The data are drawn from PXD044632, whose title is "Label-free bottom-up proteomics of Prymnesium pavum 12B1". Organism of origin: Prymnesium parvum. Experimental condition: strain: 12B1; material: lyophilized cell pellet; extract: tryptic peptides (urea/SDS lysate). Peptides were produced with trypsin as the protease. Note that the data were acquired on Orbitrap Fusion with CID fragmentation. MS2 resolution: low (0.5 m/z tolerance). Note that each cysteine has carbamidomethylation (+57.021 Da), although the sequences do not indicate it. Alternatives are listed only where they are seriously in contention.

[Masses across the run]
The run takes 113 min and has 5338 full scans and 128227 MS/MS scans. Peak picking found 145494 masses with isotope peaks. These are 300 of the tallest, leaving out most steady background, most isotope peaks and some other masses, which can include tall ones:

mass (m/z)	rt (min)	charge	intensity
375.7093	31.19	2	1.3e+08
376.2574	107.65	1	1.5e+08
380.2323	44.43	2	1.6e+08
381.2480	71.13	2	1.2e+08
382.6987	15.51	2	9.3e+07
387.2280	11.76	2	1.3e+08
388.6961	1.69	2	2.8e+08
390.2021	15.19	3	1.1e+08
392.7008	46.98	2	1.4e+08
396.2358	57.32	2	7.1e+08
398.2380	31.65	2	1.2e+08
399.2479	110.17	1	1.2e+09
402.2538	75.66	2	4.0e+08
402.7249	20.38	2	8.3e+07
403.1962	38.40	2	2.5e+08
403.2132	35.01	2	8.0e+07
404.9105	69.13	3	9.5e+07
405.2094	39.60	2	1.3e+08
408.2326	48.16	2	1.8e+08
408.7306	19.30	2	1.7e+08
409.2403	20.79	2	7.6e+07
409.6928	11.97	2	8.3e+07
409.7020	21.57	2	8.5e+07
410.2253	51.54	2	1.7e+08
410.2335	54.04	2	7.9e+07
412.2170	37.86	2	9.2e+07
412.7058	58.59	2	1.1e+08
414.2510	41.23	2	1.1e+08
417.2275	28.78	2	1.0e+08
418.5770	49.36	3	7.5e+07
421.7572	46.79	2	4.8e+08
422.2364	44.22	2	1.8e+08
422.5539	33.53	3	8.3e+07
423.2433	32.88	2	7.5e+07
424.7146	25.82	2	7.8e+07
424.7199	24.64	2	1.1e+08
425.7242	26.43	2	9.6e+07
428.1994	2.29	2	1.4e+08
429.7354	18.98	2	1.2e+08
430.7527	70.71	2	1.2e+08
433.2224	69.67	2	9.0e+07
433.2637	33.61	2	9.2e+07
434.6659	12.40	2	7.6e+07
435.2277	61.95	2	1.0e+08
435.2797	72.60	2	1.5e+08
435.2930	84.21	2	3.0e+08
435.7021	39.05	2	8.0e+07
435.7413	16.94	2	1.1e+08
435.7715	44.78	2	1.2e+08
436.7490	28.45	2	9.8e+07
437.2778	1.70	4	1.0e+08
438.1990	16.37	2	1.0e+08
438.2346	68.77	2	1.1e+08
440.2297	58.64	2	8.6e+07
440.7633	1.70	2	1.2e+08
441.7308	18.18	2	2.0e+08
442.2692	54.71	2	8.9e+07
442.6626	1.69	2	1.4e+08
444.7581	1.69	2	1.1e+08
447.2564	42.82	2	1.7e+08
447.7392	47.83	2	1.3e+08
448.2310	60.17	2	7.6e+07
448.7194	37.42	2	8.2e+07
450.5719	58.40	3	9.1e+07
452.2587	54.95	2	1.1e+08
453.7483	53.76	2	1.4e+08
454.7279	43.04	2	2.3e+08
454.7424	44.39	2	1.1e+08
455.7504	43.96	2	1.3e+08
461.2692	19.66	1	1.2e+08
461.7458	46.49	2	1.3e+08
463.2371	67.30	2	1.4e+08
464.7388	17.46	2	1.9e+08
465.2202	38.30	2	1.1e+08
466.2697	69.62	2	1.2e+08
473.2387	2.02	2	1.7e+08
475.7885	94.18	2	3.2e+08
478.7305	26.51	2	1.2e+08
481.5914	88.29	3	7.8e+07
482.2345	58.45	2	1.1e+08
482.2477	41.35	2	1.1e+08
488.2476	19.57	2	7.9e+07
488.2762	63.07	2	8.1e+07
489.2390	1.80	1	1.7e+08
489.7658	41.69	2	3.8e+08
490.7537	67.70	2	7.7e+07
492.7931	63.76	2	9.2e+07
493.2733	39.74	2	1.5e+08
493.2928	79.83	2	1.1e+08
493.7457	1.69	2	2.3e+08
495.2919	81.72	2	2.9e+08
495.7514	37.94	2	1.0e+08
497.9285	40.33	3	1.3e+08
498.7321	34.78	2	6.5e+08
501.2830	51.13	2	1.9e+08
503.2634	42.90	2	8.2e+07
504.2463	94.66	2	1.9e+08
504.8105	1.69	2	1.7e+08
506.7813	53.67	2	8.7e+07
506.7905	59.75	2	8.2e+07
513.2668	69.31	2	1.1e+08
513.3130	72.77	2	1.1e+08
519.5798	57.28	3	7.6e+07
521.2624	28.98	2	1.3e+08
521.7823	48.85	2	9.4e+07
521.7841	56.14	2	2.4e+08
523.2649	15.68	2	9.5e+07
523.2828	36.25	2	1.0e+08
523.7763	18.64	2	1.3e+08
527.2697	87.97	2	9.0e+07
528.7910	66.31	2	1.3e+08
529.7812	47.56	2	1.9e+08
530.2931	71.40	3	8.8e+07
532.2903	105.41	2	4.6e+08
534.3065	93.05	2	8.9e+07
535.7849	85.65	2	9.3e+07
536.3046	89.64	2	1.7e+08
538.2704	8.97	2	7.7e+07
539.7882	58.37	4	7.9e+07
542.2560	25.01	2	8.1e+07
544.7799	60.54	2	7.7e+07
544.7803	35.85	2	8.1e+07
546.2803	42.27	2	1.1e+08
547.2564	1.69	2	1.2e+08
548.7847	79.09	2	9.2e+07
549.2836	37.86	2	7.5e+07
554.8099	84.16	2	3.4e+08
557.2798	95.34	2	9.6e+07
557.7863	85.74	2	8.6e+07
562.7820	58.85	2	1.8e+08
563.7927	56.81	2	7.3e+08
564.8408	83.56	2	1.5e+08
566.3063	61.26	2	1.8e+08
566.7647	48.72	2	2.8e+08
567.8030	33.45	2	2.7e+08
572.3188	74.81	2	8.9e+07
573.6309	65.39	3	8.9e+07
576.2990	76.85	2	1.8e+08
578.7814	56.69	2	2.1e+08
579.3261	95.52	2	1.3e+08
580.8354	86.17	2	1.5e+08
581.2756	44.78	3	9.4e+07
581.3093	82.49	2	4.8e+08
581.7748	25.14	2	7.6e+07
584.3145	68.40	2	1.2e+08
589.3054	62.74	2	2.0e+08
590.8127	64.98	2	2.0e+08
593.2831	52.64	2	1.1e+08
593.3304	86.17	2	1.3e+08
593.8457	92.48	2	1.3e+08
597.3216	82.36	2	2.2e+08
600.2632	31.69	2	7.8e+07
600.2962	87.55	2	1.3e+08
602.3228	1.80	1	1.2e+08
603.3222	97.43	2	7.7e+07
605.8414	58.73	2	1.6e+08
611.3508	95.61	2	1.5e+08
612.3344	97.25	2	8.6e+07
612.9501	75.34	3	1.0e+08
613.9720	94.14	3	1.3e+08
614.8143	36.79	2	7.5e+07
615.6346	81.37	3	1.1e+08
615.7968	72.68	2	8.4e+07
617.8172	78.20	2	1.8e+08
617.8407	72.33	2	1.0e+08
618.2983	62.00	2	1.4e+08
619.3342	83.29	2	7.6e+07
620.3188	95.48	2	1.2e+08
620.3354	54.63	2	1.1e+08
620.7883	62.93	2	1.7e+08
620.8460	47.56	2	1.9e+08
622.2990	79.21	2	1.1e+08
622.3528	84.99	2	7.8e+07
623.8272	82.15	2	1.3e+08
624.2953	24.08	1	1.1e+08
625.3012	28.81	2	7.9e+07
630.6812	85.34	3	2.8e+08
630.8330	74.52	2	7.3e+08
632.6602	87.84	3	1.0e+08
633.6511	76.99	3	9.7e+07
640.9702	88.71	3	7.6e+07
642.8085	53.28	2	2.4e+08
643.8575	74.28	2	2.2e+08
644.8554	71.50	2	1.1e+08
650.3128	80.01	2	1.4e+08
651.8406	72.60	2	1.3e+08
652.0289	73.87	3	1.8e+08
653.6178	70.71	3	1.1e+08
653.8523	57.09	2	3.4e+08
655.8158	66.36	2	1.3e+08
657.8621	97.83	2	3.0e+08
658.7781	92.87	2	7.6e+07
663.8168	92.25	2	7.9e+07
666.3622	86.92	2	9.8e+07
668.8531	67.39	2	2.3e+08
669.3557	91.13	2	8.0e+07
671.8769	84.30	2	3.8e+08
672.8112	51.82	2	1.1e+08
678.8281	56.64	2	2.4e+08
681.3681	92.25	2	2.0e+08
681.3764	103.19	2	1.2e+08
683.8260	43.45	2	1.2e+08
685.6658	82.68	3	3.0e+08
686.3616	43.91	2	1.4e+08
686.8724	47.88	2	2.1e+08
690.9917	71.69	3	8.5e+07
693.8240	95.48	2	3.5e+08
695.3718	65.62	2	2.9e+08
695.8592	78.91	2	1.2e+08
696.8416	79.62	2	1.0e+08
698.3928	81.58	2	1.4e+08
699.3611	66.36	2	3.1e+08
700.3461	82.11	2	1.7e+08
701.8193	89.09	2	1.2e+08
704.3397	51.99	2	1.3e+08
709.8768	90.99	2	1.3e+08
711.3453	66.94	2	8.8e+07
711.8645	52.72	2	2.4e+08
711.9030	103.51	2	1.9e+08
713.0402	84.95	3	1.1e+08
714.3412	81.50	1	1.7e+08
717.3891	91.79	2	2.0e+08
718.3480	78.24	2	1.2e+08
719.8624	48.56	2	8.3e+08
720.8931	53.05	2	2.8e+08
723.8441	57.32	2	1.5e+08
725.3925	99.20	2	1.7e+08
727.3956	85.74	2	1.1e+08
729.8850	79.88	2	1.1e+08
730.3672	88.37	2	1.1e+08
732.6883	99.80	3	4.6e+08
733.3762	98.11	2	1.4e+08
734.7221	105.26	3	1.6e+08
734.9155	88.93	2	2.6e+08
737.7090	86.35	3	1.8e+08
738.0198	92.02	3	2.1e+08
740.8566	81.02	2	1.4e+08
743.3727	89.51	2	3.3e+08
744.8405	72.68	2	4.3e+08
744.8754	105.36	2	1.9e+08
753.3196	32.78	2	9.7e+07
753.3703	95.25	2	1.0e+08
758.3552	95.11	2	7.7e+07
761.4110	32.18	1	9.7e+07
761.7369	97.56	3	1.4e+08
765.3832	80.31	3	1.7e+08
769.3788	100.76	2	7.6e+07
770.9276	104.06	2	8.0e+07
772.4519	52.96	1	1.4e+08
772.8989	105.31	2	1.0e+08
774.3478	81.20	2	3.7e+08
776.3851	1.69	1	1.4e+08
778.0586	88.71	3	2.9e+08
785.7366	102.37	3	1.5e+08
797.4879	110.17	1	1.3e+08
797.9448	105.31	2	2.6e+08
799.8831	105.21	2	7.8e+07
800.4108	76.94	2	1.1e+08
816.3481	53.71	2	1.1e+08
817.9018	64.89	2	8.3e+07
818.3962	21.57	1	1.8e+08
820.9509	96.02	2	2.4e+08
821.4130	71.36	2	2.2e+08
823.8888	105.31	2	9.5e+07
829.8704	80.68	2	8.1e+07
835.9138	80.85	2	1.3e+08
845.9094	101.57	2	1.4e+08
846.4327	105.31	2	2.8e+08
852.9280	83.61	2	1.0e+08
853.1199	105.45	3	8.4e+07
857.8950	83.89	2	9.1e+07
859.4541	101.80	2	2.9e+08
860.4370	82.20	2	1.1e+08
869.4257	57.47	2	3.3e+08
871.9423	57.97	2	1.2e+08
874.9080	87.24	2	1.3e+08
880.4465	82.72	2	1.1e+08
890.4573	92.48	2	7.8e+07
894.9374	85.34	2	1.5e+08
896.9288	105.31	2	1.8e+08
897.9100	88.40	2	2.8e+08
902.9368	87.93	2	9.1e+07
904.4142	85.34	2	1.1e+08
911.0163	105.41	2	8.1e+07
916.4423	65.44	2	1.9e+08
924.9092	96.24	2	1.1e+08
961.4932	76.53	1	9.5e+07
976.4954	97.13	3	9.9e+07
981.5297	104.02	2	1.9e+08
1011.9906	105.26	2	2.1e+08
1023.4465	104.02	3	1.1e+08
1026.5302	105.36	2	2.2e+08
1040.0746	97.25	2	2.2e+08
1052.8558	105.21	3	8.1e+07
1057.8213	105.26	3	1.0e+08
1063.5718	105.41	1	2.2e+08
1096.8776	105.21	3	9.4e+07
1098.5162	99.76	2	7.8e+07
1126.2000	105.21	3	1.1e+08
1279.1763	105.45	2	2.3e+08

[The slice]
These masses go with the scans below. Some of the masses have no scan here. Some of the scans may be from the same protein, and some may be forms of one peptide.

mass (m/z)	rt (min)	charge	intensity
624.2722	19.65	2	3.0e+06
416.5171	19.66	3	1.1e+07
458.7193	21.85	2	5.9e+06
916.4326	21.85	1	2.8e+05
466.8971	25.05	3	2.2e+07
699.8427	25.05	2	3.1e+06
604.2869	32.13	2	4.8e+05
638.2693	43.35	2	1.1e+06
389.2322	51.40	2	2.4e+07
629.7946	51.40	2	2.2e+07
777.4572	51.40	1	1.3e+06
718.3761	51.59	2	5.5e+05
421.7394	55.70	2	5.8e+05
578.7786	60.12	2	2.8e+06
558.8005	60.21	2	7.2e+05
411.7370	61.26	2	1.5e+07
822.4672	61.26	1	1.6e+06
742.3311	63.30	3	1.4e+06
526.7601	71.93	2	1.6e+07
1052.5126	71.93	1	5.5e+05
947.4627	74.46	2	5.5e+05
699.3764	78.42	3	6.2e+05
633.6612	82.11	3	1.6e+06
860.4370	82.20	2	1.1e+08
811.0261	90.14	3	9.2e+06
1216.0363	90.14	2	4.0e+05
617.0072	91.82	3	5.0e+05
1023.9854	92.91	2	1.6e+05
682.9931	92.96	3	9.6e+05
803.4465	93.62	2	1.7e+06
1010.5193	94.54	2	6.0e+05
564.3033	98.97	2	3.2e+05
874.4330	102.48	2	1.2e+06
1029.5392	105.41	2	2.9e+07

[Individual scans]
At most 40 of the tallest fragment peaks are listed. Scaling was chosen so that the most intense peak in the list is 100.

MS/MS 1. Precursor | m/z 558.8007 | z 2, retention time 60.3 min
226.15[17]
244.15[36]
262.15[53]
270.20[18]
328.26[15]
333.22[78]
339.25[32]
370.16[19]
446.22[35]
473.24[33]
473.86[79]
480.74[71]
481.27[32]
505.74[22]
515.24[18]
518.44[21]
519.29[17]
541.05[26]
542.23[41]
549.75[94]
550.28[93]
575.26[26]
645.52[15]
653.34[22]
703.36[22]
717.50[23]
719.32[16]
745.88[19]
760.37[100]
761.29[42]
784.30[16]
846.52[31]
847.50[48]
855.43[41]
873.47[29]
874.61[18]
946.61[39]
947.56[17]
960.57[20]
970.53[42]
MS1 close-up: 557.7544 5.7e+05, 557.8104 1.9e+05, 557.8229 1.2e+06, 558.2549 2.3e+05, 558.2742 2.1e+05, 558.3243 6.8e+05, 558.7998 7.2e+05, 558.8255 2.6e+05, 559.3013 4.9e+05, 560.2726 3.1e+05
Annotated peaks: {"226.15": "b3-H2O", "244.15": "b3", "262.15": "y2", "333.22": "y3", "339.25": "b4-H2O", "446.22": "y4", "480.74": "y9²⁺", "542.23": "b6", "549.75": "prec-H2O²⁺", "575.26": "y5", "653.34": "b7-H2O", "703.36": "y6", "760.37": "y7", "761.29": "y7+i", "784.30": "b8", "855.43": "b9", "873.47": "y8", "874.61": "y8+i", "960.57": "y9"}
Potential peptides:
#1 GVSIGQELASR [high]

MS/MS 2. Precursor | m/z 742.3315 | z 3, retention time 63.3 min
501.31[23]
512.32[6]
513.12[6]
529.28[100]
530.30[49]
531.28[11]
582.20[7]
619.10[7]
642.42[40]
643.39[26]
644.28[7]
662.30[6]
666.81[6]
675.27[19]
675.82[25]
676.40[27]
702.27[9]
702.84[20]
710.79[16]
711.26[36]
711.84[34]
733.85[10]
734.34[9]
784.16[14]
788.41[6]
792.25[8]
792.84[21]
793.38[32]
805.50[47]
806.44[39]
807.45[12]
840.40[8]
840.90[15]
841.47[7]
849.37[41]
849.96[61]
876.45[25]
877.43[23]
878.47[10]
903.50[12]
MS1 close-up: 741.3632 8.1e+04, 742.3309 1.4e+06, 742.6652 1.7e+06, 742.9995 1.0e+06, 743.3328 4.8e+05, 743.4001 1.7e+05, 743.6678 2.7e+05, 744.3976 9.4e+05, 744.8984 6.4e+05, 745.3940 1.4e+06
Annotated peaks: {"512.32": "y5-NH3", "529.28": "y5", "619.10": "b11²⁺", "642.42": "y6", "675.27": "b12²⁺", "711.26": "b13²⁺", "788.41": "y7-NH3", "792.25": "b14²⁺", "805.50": "y7", "849.37": "b15²⁺", "876.45": "y8"}
Potential peptides:
#1 HNM(+15.99)YSAGDETNLAYLPNNGK [fairly high]

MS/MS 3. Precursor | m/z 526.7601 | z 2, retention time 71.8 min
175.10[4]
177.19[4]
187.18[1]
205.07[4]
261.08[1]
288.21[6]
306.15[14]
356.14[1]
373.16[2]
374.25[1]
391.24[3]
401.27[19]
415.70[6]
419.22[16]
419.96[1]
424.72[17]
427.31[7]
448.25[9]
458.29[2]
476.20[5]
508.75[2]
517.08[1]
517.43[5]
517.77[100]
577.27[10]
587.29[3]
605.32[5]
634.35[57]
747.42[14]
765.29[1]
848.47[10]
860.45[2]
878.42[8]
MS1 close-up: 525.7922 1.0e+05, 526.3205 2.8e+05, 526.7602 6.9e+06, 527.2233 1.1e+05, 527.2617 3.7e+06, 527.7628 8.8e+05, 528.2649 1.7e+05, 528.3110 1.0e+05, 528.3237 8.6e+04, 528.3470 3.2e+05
Annotated peaks: {"175.10": "y1", "177.19": "a2", "205.07": "b2", "306.15": "b3", "391.24": "a4", "401.27": "b4-H2O", "415.70": "y7-H2O²⁺", "419.22": "b4", "424.72": "y7²⁺", "448.25": "y3", "458.29": "b5-H2O", "476.20": "b5", "517.77": "prec-H2O²⁺", "577.27": "y4", "587.29": "b6-H2O", "605.32": "b6", "634.35": "y5", "747.42": "y6", "765.29": "b7", "848.47": "y7", "860.45": "b8-H2O", "878.42": "b8"}
Potential peptides:
#1 GFTLGECIR [high]

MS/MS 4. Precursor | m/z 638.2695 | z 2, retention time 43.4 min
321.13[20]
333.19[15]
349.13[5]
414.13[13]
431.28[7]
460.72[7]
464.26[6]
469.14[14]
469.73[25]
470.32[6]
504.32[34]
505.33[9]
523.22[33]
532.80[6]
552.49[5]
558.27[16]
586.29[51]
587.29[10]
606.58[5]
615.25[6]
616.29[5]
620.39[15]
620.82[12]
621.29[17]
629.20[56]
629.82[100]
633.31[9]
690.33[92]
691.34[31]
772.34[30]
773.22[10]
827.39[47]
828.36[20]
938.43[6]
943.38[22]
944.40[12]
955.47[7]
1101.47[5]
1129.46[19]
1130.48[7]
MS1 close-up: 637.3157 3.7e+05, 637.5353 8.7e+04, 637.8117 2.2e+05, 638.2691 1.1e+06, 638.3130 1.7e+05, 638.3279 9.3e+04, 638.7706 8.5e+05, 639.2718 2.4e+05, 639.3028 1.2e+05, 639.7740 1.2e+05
Annotated peaks: {"321.13": "b2", "333.19": "y2", "414.13": "y7²⁺", "431.28": "b3-H2O", "504.32": "y4", "505.33": "y4+i", "558.27": "a4", "586.29": "b4", "587.29": "b4+i", "629.20": "prec-H2O²⁺", "633.31": "y5", "690.33": "y6", "691.34": "y6+i", "772.34": "b6", "773.22": "b6+i", "827.39": "y7", "828.36": "y7+i", "938.43": "y8-NH3", "943.38": "b8", "944.40": "b8+i", "955.47": "y8", "1101.47": "a9", "1129.46": "b9", "1130.48": "b9+i"}
Potential peptides:
#1 (+27.99)-YEQHGEGNWK [fairly high]

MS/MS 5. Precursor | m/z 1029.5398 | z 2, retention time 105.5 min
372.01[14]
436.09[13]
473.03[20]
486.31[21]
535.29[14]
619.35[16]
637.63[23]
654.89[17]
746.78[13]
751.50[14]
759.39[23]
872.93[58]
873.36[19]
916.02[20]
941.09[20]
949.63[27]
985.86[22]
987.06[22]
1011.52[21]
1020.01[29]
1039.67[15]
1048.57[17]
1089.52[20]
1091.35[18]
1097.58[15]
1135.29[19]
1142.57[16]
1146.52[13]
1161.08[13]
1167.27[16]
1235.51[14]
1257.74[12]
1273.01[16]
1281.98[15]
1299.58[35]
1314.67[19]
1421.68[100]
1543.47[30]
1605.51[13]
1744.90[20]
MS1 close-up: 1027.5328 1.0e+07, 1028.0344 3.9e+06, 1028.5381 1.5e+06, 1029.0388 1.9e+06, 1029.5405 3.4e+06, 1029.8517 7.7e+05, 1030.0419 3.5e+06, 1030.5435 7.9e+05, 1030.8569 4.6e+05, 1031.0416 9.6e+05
Annotated peaks: {"486.31": "a4", "759.39": "y8-NH3", "916.02": "y17²⁺", "1011.52": "a9", "1020.01": "prec-H2O²⁺", "1039.67": "b9", "1089.52": "y11", "1299.58": "y13", "1543.47": "y15"}
Potential peptides:
#1 ILTWEDPLAELLTGSVGDK isolated at M+1 [low]
#2 TIVPLLPGGIEMEGDEIFK [very low]
More than one peptide fits the precursor and some of the fragments.

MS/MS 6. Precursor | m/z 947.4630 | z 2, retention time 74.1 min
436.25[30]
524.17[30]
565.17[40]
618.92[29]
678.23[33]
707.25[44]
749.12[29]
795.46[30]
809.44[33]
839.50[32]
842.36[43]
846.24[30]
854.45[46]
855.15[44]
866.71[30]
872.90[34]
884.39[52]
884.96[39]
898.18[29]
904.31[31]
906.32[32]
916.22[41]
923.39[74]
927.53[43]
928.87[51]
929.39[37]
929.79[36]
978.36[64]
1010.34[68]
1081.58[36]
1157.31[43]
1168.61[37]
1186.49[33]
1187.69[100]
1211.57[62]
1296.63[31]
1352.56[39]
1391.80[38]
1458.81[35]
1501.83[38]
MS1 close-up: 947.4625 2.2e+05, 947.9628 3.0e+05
Annotated peaks: {"436.25": "y3", "565.17": "y4", "795.46": "b9-H2O", "866.71": "y7 or b10-H2O", "884.39": "b10", "923.39": "y8", "1010.34": "y9", "1081.58": "y10", "1168.61": "y11", "1296.63": "y12", "1458.81": "b16"}
Potential peptides:
#1 AATALAVQSASGDSVEFNR [fairly high]

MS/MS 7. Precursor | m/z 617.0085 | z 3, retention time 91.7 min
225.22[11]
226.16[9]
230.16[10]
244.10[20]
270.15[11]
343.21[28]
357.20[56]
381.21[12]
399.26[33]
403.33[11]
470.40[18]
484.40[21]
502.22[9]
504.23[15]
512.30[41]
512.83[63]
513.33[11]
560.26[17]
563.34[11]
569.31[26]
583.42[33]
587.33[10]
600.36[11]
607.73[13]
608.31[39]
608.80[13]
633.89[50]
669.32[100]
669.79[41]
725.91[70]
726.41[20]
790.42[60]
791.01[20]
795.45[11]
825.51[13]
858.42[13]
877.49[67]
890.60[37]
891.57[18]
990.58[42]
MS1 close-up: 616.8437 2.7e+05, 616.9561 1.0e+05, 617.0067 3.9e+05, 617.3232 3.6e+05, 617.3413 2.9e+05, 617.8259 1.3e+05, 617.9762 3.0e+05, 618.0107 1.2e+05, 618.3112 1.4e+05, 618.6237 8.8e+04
Annotated peaks: {"270.15": "b3", "343.21": "y3", "381.21": "b4-H2O", "399.26": "b4", "484.40": "y13³⁺ or a5", "512.30": "b5", "512.83": "y9²⁺", "569.31": "y10²⁺ or y5-H2O", "583.42": "b6", "587.33": "y5", "633.89": "y11²⁺", "669.32": "y12²⁺", "725.91": "y13²⁺", "790.42": "y14²⁺", "825.51": "b8"}
Potential peptides:
#1 LGVEIAELPALRDEAPR [high]

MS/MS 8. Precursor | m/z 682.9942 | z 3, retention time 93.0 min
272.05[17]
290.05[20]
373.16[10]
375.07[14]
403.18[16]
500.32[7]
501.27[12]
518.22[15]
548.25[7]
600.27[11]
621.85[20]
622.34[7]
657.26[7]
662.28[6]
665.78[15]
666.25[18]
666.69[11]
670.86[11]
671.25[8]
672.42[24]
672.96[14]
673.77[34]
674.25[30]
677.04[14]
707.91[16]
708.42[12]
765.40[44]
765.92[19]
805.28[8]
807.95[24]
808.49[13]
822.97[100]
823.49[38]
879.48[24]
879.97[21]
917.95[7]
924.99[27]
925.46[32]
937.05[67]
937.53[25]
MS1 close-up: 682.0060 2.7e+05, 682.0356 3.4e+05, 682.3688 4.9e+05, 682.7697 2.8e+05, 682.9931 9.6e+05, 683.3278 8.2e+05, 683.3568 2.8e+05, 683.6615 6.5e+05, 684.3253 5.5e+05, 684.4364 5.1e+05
Annotated peaks: {"272.05": "b3-H2O", "290.05": "b3", "403.18": "b4", "500.32": "b5-H2O", "501.27": "y5", "518.22": "b5", "600.27": "y6", "621.85": "y11²⁺", "665.78": "b12-H2O²⁺", "672.42": "y12²⁺", "677.04": "prec-H2O³⁺", "707.91": "y13²⁺", "765.40": "y14²⁺", "805.28": "b8", "822.97": "y15²⁺", "937.05": "y17²⁺"}
Potential peptides:
#1 SSDLDDATGYWHVVPLSGK [high]

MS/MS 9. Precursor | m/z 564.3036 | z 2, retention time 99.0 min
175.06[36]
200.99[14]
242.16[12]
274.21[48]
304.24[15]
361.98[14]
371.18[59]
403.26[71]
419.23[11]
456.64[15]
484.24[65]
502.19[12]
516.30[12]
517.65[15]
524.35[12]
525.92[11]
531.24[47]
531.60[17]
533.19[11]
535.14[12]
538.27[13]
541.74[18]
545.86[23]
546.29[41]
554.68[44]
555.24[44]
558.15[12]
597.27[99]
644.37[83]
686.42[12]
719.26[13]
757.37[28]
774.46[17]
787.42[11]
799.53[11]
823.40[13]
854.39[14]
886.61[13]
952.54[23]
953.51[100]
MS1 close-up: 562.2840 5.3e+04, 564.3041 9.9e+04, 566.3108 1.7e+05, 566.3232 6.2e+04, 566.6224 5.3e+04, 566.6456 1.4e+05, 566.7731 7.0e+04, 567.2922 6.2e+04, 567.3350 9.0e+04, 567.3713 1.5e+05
Annotated peaks: {"175.06": "y1", "242.16": "b3", "274.21": "y2", "371.18": "b4", "403.26": "y3", "484.24": "b5", "531.24": "y4", "555.24": "prec-H2O²⁺", "597.27": "b6", "644.37": "y5", "757.37": "y6", "854.39": "b8", "886.61": "y7", "953.51": "b9"}
Potential peptides:
#1 (+27.99)-AAAEIIQEVR [fairly high]

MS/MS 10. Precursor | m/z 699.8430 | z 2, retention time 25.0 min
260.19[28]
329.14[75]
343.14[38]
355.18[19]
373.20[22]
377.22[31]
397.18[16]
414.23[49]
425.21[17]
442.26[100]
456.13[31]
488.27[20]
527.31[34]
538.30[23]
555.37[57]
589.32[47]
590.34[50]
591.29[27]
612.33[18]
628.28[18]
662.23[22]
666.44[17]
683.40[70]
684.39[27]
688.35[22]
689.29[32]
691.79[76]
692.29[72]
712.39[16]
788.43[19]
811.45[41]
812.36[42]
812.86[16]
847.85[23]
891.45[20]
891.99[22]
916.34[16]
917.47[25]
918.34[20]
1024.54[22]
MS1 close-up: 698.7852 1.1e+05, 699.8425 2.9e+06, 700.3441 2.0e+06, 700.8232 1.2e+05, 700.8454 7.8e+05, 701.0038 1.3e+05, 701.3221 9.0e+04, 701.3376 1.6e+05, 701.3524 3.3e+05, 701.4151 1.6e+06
Annotated peaks: {"355.18": "b4", "377.22": "y3", "555.37": "b11²⁺", "589.32": "y5", "612.33": "b6", "688.35": "y6", "916.34": "y8"}
Potential peptides:
#1 APADKEVVPDSDR [high]

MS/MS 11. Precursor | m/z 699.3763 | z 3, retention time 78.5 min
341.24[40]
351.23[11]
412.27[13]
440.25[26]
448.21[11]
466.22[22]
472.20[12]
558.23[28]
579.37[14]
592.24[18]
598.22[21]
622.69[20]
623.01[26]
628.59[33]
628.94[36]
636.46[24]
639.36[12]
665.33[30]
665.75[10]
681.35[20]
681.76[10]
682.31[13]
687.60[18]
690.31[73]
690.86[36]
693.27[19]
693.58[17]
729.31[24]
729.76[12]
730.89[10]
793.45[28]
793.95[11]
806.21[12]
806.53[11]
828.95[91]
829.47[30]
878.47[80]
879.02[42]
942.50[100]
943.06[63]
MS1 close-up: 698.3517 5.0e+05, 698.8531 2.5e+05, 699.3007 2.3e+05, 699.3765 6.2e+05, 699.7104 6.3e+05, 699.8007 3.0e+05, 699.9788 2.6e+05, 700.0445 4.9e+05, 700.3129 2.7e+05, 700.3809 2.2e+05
Annotated peaks: {"341.24": "b3", "412.27": "a4", "440.25": "b4", "448.21": "y4", "472.20": "y9²⁺", "558.23": "y11²⁺", "579.37": "y5", "628.94": "y18³⁺", "636.46": "y6", "639.36": "b6", "665.33": "y13²⁺", "693.58": "prec-H2O³⁺", "729.31": "y14²⁺", "793.45": "y15²⁺", "806.53": "y8", "828.95": "y16²⁺", "878.47": "y17²⁺", "942.50": "y18²⁺"}
Potential peptides:
#1 LVQVAQQTLATHGLGMSSVR [high]

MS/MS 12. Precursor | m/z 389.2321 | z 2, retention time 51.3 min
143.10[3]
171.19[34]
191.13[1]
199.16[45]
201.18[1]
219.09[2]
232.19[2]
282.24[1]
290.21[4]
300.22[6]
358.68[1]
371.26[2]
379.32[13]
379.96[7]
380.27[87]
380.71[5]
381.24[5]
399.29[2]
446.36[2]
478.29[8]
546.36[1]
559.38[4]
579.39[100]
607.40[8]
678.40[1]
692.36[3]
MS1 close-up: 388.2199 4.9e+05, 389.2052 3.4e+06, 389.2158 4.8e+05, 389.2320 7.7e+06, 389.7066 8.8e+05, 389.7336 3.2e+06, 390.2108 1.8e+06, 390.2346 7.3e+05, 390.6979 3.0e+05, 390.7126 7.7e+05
Annotated peaks: {"171.19": "a2", "199.16": "b2", "232.19": "y2", "282.24": "b3-H2O", "290.21": "y5²⁺", "300.22": "b3", "379.32": "y3", "380.27": "prec-H2O²⁺", "399.29": "b4", "478.29": "y4", "546.36": "b5", "579.39": "y5"}
Potential peptides:
#1 VVTVFGR [high]

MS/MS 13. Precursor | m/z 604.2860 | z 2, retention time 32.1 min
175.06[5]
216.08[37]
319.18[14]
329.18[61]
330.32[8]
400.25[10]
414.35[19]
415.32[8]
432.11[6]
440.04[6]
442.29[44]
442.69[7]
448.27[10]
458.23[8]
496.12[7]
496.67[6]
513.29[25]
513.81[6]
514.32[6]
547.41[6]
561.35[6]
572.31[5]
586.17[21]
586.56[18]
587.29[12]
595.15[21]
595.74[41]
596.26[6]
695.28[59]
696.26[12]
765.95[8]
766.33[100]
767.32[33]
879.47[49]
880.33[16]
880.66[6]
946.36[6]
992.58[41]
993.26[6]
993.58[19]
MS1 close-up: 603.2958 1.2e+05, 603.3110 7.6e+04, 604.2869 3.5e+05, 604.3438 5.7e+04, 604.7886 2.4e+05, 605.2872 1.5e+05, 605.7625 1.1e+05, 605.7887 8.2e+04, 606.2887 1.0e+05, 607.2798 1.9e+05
Annotated peaks: {"175.06": "y1", "216.08": "b2", "319.18": "y3", "329.18": "b3", "414.35": "a4", "442.29": "b4", "448.27": "y4", "496.67": "y9²⁺", "513.29": "b5", "572.31": "a6", "595.15": "prec-H2O²⁺", "695.28": "y6", "696.26": "y6+i", "766.33": "y7", "767.32": "y7+i", "879.47": "y8", "880.33": "y8+i", "946.36": "b9", "992.58": "y9"}
Potential peptides:
#1 SQLIASCEGSR [high]

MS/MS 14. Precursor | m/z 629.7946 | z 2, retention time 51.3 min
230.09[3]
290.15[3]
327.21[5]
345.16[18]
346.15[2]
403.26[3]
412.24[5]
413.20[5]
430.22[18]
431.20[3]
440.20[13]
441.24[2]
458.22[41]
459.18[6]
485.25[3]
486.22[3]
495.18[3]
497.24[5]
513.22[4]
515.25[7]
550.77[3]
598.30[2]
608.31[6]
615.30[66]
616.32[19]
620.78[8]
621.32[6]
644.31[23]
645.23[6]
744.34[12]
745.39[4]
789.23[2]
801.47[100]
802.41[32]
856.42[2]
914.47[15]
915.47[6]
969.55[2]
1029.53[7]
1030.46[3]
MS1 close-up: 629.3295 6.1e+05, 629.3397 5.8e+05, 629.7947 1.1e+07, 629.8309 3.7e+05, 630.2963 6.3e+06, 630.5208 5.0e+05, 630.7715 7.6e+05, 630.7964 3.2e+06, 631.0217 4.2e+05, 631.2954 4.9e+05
Annotated peaks: {"230.09": "b3", "290.15": "y2", "327.21": "b4-H2O", "345.16": "b4", "403.26": "y3", "430.22": "a5", "440.20": "b5-H2O", "458.22": "b5", "459.18": "b5+i", "497.24": "b6-H2O", "515.25": "b6", "550.77": "y10²⁺", "598.30": "y5-NH3", "615.30": "y5", "616.32": "y5+i", "620.78": "prec-H2O²⁺", "644.31": "b7", "645.23": "b7+i", "744.34": "y6", "745.39": "y6+i", "801.47": "y7", "802.41": "y7+i", "856.42": "b9", "914.47": "y8", "915.47": "y8+i", "969.55": "b10", "1029.53": "y9", "1030.46": "y9+i"}
Potential peptides:
#1 TGADIGEPDIDR [high]

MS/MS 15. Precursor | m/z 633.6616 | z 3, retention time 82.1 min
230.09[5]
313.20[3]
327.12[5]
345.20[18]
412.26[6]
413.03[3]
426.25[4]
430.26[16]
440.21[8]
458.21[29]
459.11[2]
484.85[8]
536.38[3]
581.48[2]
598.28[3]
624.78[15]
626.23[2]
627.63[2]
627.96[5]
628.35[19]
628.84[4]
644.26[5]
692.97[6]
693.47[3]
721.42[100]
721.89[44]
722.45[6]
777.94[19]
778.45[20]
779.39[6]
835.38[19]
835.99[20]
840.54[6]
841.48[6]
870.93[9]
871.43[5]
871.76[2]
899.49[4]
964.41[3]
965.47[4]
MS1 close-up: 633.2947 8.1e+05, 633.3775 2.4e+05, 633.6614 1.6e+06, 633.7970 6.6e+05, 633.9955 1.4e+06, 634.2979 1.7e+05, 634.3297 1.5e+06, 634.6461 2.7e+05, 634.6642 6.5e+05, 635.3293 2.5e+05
Relative to scan 14, this peptide measures about 640.39 Da heavier. Recurring here: that scan's b4, b5 and b7. Moved by the same mass, divided by the ion's charge: scan 14's y10²⁺ to 870.93 (y16²⁺ here).
Annotated peaks: {"327.12": "b4-H2O", "345.20": "b4", "430.26": "a5", "440.21": "b5-H2O", "458.21": "b5", "459.11": "b5+i", "626.23": "b7-H2O", "628.35": "y11²⁺", "644.26": "b7", "692.97": "y12²⁺", "721.42": "y13²⁺", "777.94": "y14²⁺", "835.38": "y15²⁺", "870.93": "y16²⁺", "899.49": "y17²⁺"}
Potential peptides:
#1 TGADIGEPDIDRLSAQIK [fairly high]

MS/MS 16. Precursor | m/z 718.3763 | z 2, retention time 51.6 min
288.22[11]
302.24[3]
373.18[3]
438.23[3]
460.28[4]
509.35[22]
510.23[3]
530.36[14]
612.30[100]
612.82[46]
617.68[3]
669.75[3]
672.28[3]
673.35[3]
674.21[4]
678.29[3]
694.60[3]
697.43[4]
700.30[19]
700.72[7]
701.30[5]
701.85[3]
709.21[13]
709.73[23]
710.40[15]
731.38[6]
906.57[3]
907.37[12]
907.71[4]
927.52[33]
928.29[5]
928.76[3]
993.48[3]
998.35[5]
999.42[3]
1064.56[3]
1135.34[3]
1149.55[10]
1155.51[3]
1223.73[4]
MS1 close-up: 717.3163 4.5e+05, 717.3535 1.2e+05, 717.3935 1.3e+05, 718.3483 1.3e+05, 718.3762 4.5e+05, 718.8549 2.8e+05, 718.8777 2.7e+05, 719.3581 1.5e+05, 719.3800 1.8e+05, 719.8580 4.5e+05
Annotated peaks: {"438.23": "b4", "509.35": "b5", "510.23": "b5+i", "530.36": "y4", "612.30": "y12²⁺", "674.21": "y6", "709.73": "prec-H2O²⁺", "731.38": "y7", "906.57": "b10", "927.52": "y9", "998.35": "y10", "999.42": "y10+i", "1223.73": "y12"}
Potential peptides:
#1 VLPQAPVGGSPEER [high]

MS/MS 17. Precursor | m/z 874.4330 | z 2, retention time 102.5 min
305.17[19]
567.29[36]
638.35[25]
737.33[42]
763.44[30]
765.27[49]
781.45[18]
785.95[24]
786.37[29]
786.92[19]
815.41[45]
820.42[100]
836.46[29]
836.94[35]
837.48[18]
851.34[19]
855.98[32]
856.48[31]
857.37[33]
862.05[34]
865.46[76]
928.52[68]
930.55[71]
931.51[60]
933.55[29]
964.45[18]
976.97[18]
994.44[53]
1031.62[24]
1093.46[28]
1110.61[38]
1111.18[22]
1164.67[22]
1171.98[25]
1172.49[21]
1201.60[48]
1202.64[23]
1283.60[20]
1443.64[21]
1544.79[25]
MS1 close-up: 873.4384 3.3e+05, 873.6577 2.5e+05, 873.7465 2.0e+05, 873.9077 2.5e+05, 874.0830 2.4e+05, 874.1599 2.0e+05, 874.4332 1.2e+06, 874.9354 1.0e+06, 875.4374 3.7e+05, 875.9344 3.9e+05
Annotated peaks: {"305.17": "y3", "763.44": "y8", "815.41": "b8", "820.42": "y9", "865.46": "prec-H2O²⁺", "928.52": "b9", "933.55": "y10", "1283.60": "b13-H2O", "1443.64": "b15", "1544.79": "b16"}
Potential peptides:
#1 (+27.99)-AITDSLDALGNTTAATGK [low]

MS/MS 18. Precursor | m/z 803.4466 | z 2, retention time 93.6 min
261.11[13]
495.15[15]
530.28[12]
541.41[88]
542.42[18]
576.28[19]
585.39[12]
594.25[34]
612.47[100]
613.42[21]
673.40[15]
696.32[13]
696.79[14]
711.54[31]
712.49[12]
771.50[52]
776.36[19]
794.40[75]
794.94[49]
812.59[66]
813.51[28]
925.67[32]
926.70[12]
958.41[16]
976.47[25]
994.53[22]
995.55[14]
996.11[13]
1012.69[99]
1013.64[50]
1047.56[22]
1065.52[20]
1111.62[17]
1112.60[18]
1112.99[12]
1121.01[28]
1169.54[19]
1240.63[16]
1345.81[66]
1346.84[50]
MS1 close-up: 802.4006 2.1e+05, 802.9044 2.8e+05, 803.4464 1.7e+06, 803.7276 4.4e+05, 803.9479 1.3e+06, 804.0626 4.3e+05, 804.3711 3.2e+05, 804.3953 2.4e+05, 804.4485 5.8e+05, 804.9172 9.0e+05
Annotated peaks: {"261.11": "b2", "495.15": "b4", "541.41": "y5", "542.42": "y5+i", "576.28": "b5-H2O", "594.25": "b5", "612.47": "y6", "613.42": "y6+i", "673.40": "y13²⁺", "711.54": "y7", "712.49": "y7+i", "776.36": "b7-H2O", "794.94": "prec-H2O²⁺", "812.59": "y8", "813.51": "y8+i", "925.67": "y9", "926.70": "y9+i", "976.47": "b9-H2O", "994.53": "b9", "995.55": "b9+i", "1012.69": "y10", "1013.64": "y10+i", "1047.56": "b10-H2O", "1065.52": "b10", "1111.62": "y11", "1345.81": "y13", "1346.84": "y13+i"}
Potential peptides:
#1 LM(+15.99)SM(+15.99)VSLTVAPLLAK [high]

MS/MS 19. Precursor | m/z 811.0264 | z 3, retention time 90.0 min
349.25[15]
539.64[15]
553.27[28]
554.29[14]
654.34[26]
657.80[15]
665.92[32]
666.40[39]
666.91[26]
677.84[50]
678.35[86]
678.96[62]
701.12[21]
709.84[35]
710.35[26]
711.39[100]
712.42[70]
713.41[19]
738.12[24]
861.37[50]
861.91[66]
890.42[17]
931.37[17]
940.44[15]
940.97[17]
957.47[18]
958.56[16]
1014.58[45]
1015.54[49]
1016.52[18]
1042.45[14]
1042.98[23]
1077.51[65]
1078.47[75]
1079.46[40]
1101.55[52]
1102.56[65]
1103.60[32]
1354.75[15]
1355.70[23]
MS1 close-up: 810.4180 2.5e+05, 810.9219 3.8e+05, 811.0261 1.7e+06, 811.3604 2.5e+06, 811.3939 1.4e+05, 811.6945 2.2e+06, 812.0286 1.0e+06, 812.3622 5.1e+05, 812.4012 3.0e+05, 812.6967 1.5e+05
Annotated peaks: {"349.25": "y3", "553.27": "y5", "654.34": "y6", "665.92": "b12²⁺", "677.84": "y14²⁺", "711.39": "y7", "738.12": "b14²⁺", "861.37": "b16²⁺", "957.47": "y9", "1014.58": "y10", "1042.45": "b20²⁺", "1042.98": "y20²⁺", "1077.51": "b9", "1101.55": "y11", "1354.75": "y14"}
Potential peptides:
#1 FAQHCGNDFPGVSGFVGTGFSDK [fairly high]

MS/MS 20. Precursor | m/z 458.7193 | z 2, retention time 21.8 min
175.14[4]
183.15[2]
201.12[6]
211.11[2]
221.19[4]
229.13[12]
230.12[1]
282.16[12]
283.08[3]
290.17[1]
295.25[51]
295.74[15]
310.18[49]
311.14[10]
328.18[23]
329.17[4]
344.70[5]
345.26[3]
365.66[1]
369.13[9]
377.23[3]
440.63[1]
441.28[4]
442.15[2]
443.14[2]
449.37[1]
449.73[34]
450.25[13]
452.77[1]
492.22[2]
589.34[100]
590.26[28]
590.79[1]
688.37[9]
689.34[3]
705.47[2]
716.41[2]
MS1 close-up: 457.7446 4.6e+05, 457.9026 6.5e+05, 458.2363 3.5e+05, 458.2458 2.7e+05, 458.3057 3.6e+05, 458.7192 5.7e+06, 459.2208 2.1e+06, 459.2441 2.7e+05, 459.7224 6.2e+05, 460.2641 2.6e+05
Compared with scan 10, the neutral mass is about 482.25 Da lighter. The peaks in common include that scan's y3, y5 and y6.
Annotated peaks: {"175.14": "y1", "201.12": "a2", "211.11": "b2-H2O", "229.13": "b2", "290.17": "y2", "295.25": "y5²⁺", "310.18": "b3-H2O", "328.18": "b3", "344.70": "y6²⁺", "377.23": "y3", "449.73": "prec-H2O²⁺", "492.22": "y4", "589.34": "y5", "590.26": "y5+i", "688.37": "y6", "689.34": "y6+i"}
Potential peptides:
#1 EVVPDSDR [high]

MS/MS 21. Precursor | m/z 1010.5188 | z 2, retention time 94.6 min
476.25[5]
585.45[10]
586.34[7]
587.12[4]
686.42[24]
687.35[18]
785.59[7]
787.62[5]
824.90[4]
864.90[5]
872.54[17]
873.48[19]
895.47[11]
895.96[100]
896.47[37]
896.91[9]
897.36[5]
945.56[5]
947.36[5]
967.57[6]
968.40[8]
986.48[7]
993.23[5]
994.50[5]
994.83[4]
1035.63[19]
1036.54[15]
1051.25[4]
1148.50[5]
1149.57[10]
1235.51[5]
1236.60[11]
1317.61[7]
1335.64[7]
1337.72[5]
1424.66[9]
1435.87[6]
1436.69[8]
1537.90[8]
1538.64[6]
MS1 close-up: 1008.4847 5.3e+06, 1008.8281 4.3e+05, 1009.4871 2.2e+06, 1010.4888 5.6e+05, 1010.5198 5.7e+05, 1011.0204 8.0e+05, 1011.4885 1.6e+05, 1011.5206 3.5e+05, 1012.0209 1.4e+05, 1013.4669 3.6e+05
Annotated peaks: {"585.45": "y7", "686.42": "y8", "872.54": "b9 or y10", "895.96": "y19²⁺", "967.57": "b10-H2O", "1035.63": "y11", "1036.54": "y11+i", "1435.87": "b14"}
Potential peptides:
#1 MVPGVAETSIYSVTPLGGGGK [fairly high]

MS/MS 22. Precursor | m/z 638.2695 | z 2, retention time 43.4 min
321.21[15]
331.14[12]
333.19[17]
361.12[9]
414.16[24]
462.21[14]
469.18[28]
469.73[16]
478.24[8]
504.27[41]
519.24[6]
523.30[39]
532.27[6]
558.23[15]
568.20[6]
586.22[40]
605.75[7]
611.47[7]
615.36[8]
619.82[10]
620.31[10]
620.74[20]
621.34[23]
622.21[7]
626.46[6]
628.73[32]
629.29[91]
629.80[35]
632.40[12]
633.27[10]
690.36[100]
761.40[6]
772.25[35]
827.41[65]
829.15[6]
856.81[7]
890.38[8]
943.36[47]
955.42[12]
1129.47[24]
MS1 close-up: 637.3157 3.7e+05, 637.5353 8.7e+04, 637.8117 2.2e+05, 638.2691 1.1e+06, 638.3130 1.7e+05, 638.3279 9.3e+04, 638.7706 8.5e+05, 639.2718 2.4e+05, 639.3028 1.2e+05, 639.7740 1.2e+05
Same precursor as scan 4 and at about the same time. Recurring here: scan 4's b9, y2, y4, y5, y6, y7, y7²⁺ and y8.
Annotated peaks: {"321.21": "b2", "333.19": "y2", "414.16": "y7²⁺", "469.18": "y8-H2O²⁺", "478.24": "y8²⁺", "504.27": "y4", "558.23": "a4", "568.20": "b4-H2O", "586.22": "b4", "629.29": "prec-H2O²⁺", "633.27": "y5", "690.36": "y6", "772.25": "b6", "827.41": "y7", "943.36": "b8", "955.42": "y8", "1129.47": "b9"}
Potential peptides:
#1 (+27.99)-YEQHGEGNWK [fairly high]

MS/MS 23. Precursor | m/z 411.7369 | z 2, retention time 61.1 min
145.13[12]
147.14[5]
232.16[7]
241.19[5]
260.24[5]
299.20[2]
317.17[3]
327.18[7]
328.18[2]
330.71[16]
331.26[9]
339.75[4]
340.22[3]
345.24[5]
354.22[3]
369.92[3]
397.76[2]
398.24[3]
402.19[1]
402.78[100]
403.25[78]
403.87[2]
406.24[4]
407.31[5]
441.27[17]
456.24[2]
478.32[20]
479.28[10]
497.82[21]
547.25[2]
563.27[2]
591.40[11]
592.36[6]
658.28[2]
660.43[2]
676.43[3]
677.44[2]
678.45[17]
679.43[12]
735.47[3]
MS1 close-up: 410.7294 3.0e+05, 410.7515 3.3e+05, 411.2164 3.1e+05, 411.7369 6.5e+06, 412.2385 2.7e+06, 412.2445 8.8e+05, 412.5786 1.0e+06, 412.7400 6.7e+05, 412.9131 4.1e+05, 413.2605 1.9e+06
Annotated peaks: {"145.13": "b2", "147.14": "y1", "232.16": "b3", "260.24": "y2", "317.17": "a4", "327.18": "b4-H2O", "330.71": "y6-H2O²⁺", "339.75": "y6²⁺", "345.24": "b4", "398.24": "b5-H2O", "402.78": "prec-H2O²⁺", "407.31": "y3", "478.32": "y4", "563.27": "b6", "591.40": "y5", "592.36": "y5+i", "660.43": "y6-H2O", "676.43": "b7", "678.45": "y6", "735.47": "y7"}
Potential peptides:
#1 SGSIAFLK [high]

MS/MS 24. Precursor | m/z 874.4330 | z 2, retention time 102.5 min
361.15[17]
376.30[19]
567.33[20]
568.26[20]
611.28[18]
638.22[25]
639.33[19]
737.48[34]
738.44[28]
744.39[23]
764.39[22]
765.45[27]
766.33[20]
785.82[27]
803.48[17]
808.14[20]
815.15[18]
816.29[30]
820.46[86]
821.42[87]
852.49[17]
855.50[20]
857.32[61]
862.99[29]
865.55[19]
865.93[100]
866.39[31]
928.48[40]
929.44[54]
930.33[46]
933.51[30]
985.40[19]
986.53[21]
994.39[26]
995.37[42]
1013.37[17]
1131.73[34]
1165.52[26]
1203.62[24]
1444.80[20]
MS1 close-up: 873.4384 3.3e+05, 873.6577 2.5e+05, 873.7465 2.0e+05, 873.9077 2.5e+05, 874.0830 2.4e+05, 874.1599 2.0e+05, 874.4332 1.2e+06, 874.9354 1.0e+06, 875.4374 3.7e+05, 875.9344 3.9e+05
Annotated peaks: {"376.30": "y4", "611.28": "b6-H2O", "744.39": "b7", "803.48": "y9-NH3", "820.46": "y9", "865.55": "prec-H2O²⁺", "866.39": "prec-NH3²⁺", "928.48": "b9", "933.51": "y10", "985.40": "b10", "986.53": "y11-H2O"}
Potential peptides:
#1 (+27.99)-AITDSLDALGNTTAATGK [low]

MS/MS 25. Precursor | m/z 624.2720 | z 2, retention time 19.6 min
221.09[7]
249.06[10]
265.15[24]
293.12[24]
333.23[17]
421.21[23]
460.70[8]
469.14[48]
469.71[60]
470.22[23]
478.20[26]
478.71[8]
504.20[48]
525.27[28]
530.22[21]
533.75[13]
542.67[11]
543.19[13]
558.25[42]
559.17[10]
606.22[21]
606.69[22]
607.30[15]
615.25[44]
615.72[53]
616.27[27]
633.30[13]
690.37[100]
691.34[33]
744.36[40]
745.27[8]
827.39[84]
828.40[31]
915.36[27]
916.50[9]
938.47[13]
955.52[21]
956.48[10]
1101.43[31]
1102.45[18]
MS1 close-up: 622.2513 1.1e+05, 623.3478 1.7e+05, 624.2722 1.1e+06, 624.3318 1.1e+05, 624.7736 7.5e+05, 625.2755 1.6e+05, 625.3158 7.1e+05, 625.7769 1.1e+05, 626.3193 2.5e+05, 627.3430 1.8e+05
Against scan 4, this peptide measures about 27.99 Da lighter. The peaks in common include scan 4's y2, y4, y5, y6, y7 and y8. Moved by the same mass: scan 4's b2 to 293.12, b4 to 558.25, b6 to 744.36, b8 to 915.36, b9 to 1101.43.
Annotated peaks: {"265.15": "a2", "293.12": "b2", "333.23": "y2", "421.21": "b3", "478.20": "y8²⁺", "504.20": "y4", "530.22": "a4", "533.75": "y9-H2O²⁺", "558.25": "b4", "559.17": "b4+i", "615.72": "prec-H2O²⁺", "633.30": "y5", "690.37": "y6", "691.34": "y6+i", "744.36": "b6", "745.27": "b6+i", "827.39": "y7", "828.40": "y7+i", "915.36": "b8", "916.50": "b8+i", "938.47": "y8-NH3", "955.52": "y8", "956.48": "y8+i", "1101.43": "b9", "1102.45": "b9+i"}
Potential peptides:
#1 YEQHGEGNWK [high]

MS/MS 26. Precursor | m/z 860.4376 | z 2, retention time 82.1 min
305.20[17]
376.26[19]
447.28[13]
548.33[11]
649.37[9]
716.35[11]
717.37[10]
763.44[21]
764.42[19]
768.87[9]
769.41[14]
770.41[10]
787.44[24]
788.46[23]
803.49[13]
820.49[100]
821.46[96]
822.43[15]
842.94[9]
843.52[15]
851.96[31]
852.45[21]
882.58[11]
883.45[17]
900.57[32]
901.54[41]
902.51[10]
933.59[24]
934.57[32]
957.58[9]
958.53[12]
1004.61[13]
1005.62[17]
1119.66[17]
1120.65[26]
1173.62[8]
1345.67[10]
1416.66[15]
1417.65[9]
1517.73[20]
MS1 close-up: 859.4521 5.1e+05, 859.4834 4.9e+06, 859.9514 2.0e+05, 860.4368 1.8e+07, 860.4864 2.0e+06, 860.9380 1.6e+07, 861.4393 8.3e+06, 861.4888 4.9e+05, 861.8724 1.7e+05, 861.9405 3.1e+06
Annotated peaks: {"305.20": "y3", "376.26": "y4", "447.28": "y5", "548.33": "y6", "649.37": "y7", "716.35": "b7", "763.44": "y8", "769.41": "b8-H2O", "787.44": "b8", "803.49": "y9-NH3", "820.49": "y9", "882.58": "b9-H2O", "900.57": "b9", "933.59": "y10", "957.58": "b10", "1004.61": "y11", "1119.66": "y12", "1416.66": "y15-H2O", "1417.65": "y15-H2O+i", "1517.73": "y16-H2O"}
Potential peptides:
#1 AITDSLDALGNTTAATGK [high]

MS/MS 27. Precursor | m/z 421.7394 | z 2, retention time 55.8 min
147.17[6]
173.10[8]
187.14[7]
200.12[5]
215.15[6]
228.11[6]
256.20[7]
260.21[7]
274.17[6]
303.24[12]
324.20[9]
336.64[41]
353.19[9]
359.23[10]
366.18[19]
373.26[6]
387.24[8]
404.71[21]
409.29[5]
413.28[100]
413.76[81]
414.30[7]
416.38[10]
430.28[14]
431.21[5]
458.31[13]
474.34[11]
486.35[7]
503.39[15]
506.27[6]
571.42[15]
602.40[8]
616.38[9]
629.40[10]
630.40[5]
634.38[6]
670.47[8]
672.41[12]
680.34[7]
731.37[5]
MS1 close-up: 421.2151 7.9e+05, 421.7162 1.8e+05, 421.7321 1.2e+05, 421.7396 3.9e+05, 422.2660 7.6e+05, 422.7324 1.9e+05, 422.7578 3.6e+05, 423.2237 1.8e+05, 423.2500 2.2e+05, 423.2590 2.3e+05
Annotated peaks: nothing assigned
Potential peptides: unidentified

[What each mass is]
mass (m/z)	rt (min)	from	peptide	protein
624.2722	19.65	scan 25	YEQHGEGNWK	H(+)-exporting diphosphatase (A0AB34J831)
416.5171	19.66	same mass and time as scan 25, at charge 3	YEQHGEGNWK	H(+)-exporting diphosphatase (A0AB34J831)
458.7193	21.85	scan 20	EVVPDSDR	H(+)-exporting diphosphatase (A0AB34J831)
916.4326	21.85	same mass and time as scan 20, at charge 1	EVVPDSDR	H(+)-exporting diphosphatase (A0AB34J831)
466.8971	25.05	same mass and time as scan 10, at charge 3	APADKEVVPDSDR	H(+)-exporting diphosphatase (A0AB34J831)
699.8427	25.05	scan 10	APADKEVVPDSDR	H(+)-exporting diphosphatase (A0AB34J831)
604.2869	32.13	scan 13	SQLIASCEGSR	Plastid lipid-associated protein/fibrillin conserved domain-containing protein (A0AB34IQE1)
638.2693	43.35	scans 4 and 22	(+27.99)-YEQHGEGNWK	H(+)-exporting diphosphatase (A0AB34J831)
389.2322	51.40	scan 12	VVTVFGR	Carboxylic ester hydrolase (A0AB34JN88)
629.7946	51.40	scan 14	TGADIGEPDIDR	H(+)-exporting diphosphatase (A0AB34J831)
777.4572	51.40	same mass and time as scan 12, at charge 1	VVTVFGR	Carboxylic ester hydrolase (A0AB34JN88)
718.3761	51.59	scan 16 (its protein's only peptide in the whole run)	VLPQAPVGGSPEER	UBA domain-containing protein (A0AB34K8R4) (rests on one peptide)
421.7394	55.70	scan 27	not assigned	-
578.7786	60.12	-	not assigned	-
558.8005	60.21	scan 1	GVSIGQELASR	Plastid lipid-associated protein/fibrillin conserved domain-containing protein (A0AB34IQE1)
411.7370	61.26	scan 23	SGSIAFLK	H(+)-exporting diphosphatase (A0AB34J831)
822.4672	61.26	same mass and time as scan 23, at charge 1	SGSIAFLK	H(+)-exporting diphosphatase (A0AB34J831)
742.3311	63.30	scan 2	HNM(+15.99)YSAGDETNLAYLPNNGK	Carboxylic ester hydrolase (A0AB34JN88)
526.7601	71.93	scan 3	GFTLGECIR	H(+)-exporting diphosphatase (A0AB34J831)
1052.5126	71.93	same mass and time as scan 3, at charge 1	GFTLGECIR	H(+)-exporting diphosphatase (A0AB34J831)
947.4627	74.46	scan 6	AATALAVQSASGDSVEFNR	Carboxylic ester hydrolase (A0AB34JN88)
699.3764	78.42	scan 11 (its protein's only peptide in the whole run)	LVQVAQQTLATHGLGMSSVR	Aminotransferase class I/classII large domain-containing protein (A0AB34IWH4) (rests on one peptide)
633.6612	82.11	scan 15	TGADIGEPDIDRLSAQIK	H(+)-exporting diphosphatase (A0AB34J831)
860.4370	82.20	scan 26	AITDSLDALGNTTAATGK	H(+)-exporting diphosphatase (A0AB34J831)
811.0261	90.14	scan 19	FAQHCGNDFPGVSGFVGTGFSDK	Carboxylic ester hydrolase (A0AB34JN88)
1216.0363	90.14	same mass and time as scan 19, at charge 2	FAQHCGNDFPGVSGFVGTGFSDK	Carboxylic ester hydrolase (A0AB34JN88)
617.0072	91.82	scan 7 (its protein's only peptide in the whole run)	LGVEIAELPALRDEAPR	Uncharacterized protein (A0AB34JRK0) (rests on one peptide)
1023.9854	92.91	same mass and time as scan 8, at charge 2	SSDLDDATGYWHVVPLSGK	Coenzyme Q-binding protein COQ10 START domain-containing protein (A0AB34JWG1)
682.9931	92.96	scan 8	SSDLDDATGYWHVVPLSGK	Coenzyme Q-binding protein COQ10 START domain-containing protein (A0AB34JWG1)
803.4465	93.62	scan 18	LM(+15.99)SM(+15.99)VSLTVAPLLAK	H(+)-exporting diphosphatase (A0AB34J831)
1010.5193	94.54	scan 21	MVPGVAETSIYSVTPLGGGGK	Coenzyme Q-binding protein COQ10 START domain-containing protein (A0AB34JWG1)
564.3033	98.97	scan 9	(+27.99)-AAAEIIQEVR	H(+)-exporting diphosphatase (A0AB34J831)
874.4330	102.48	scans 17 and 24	(+27.99)-AITDSLDALGNTTAATGK (only a guess)	H(+)-exporting diphosphatase (A0AB34J831), if the peptide is right
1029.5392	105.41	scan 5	ILTWEDPLAELLTGSVGDK isolated at M+1 (uncertain)	H(+)-exporting diphosphatase (A0AB34J831), if the peptide is right

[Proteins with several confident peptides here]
- Scans 1 and 13: 2 peptides of Plastid lipid-associated protein/fibrillin conserved domain-containing protein (AB1Y20_011957, A0AB34IQE1). These scans cover residues 69-79 and 306-316 of its 477 residues.
- Scans 2, 6, 12 and 19: 4 peptides of Carboxylic ester hydrolase (AB1Y20_017621, A0AB34JN88). These scans cover residues 152-178, 320-338 and 430-452 of its 700 residues.
- Scans 3, 4, 9, 10, 14, 15, 18, 20, 22, 23, 25 and 26: 10 peptides of H(+)-exporting diphosphatase (AB1Y20_003728, A0AB34J831). These scans cover residues 37-62, 479-496, 559-568, 579-587, 593-615 and 727-741 of its 797 residues. Scans 5, 17 and 24 may belong here too.
- Scans 8 and 21: 2 peptides of Coenzyme Q-binding protein COQ10 START domain-containing protein (AB1Y20_015228, A0AB34JWG1). These scans cover residues 87-107 and 146-164 of its 282 residues.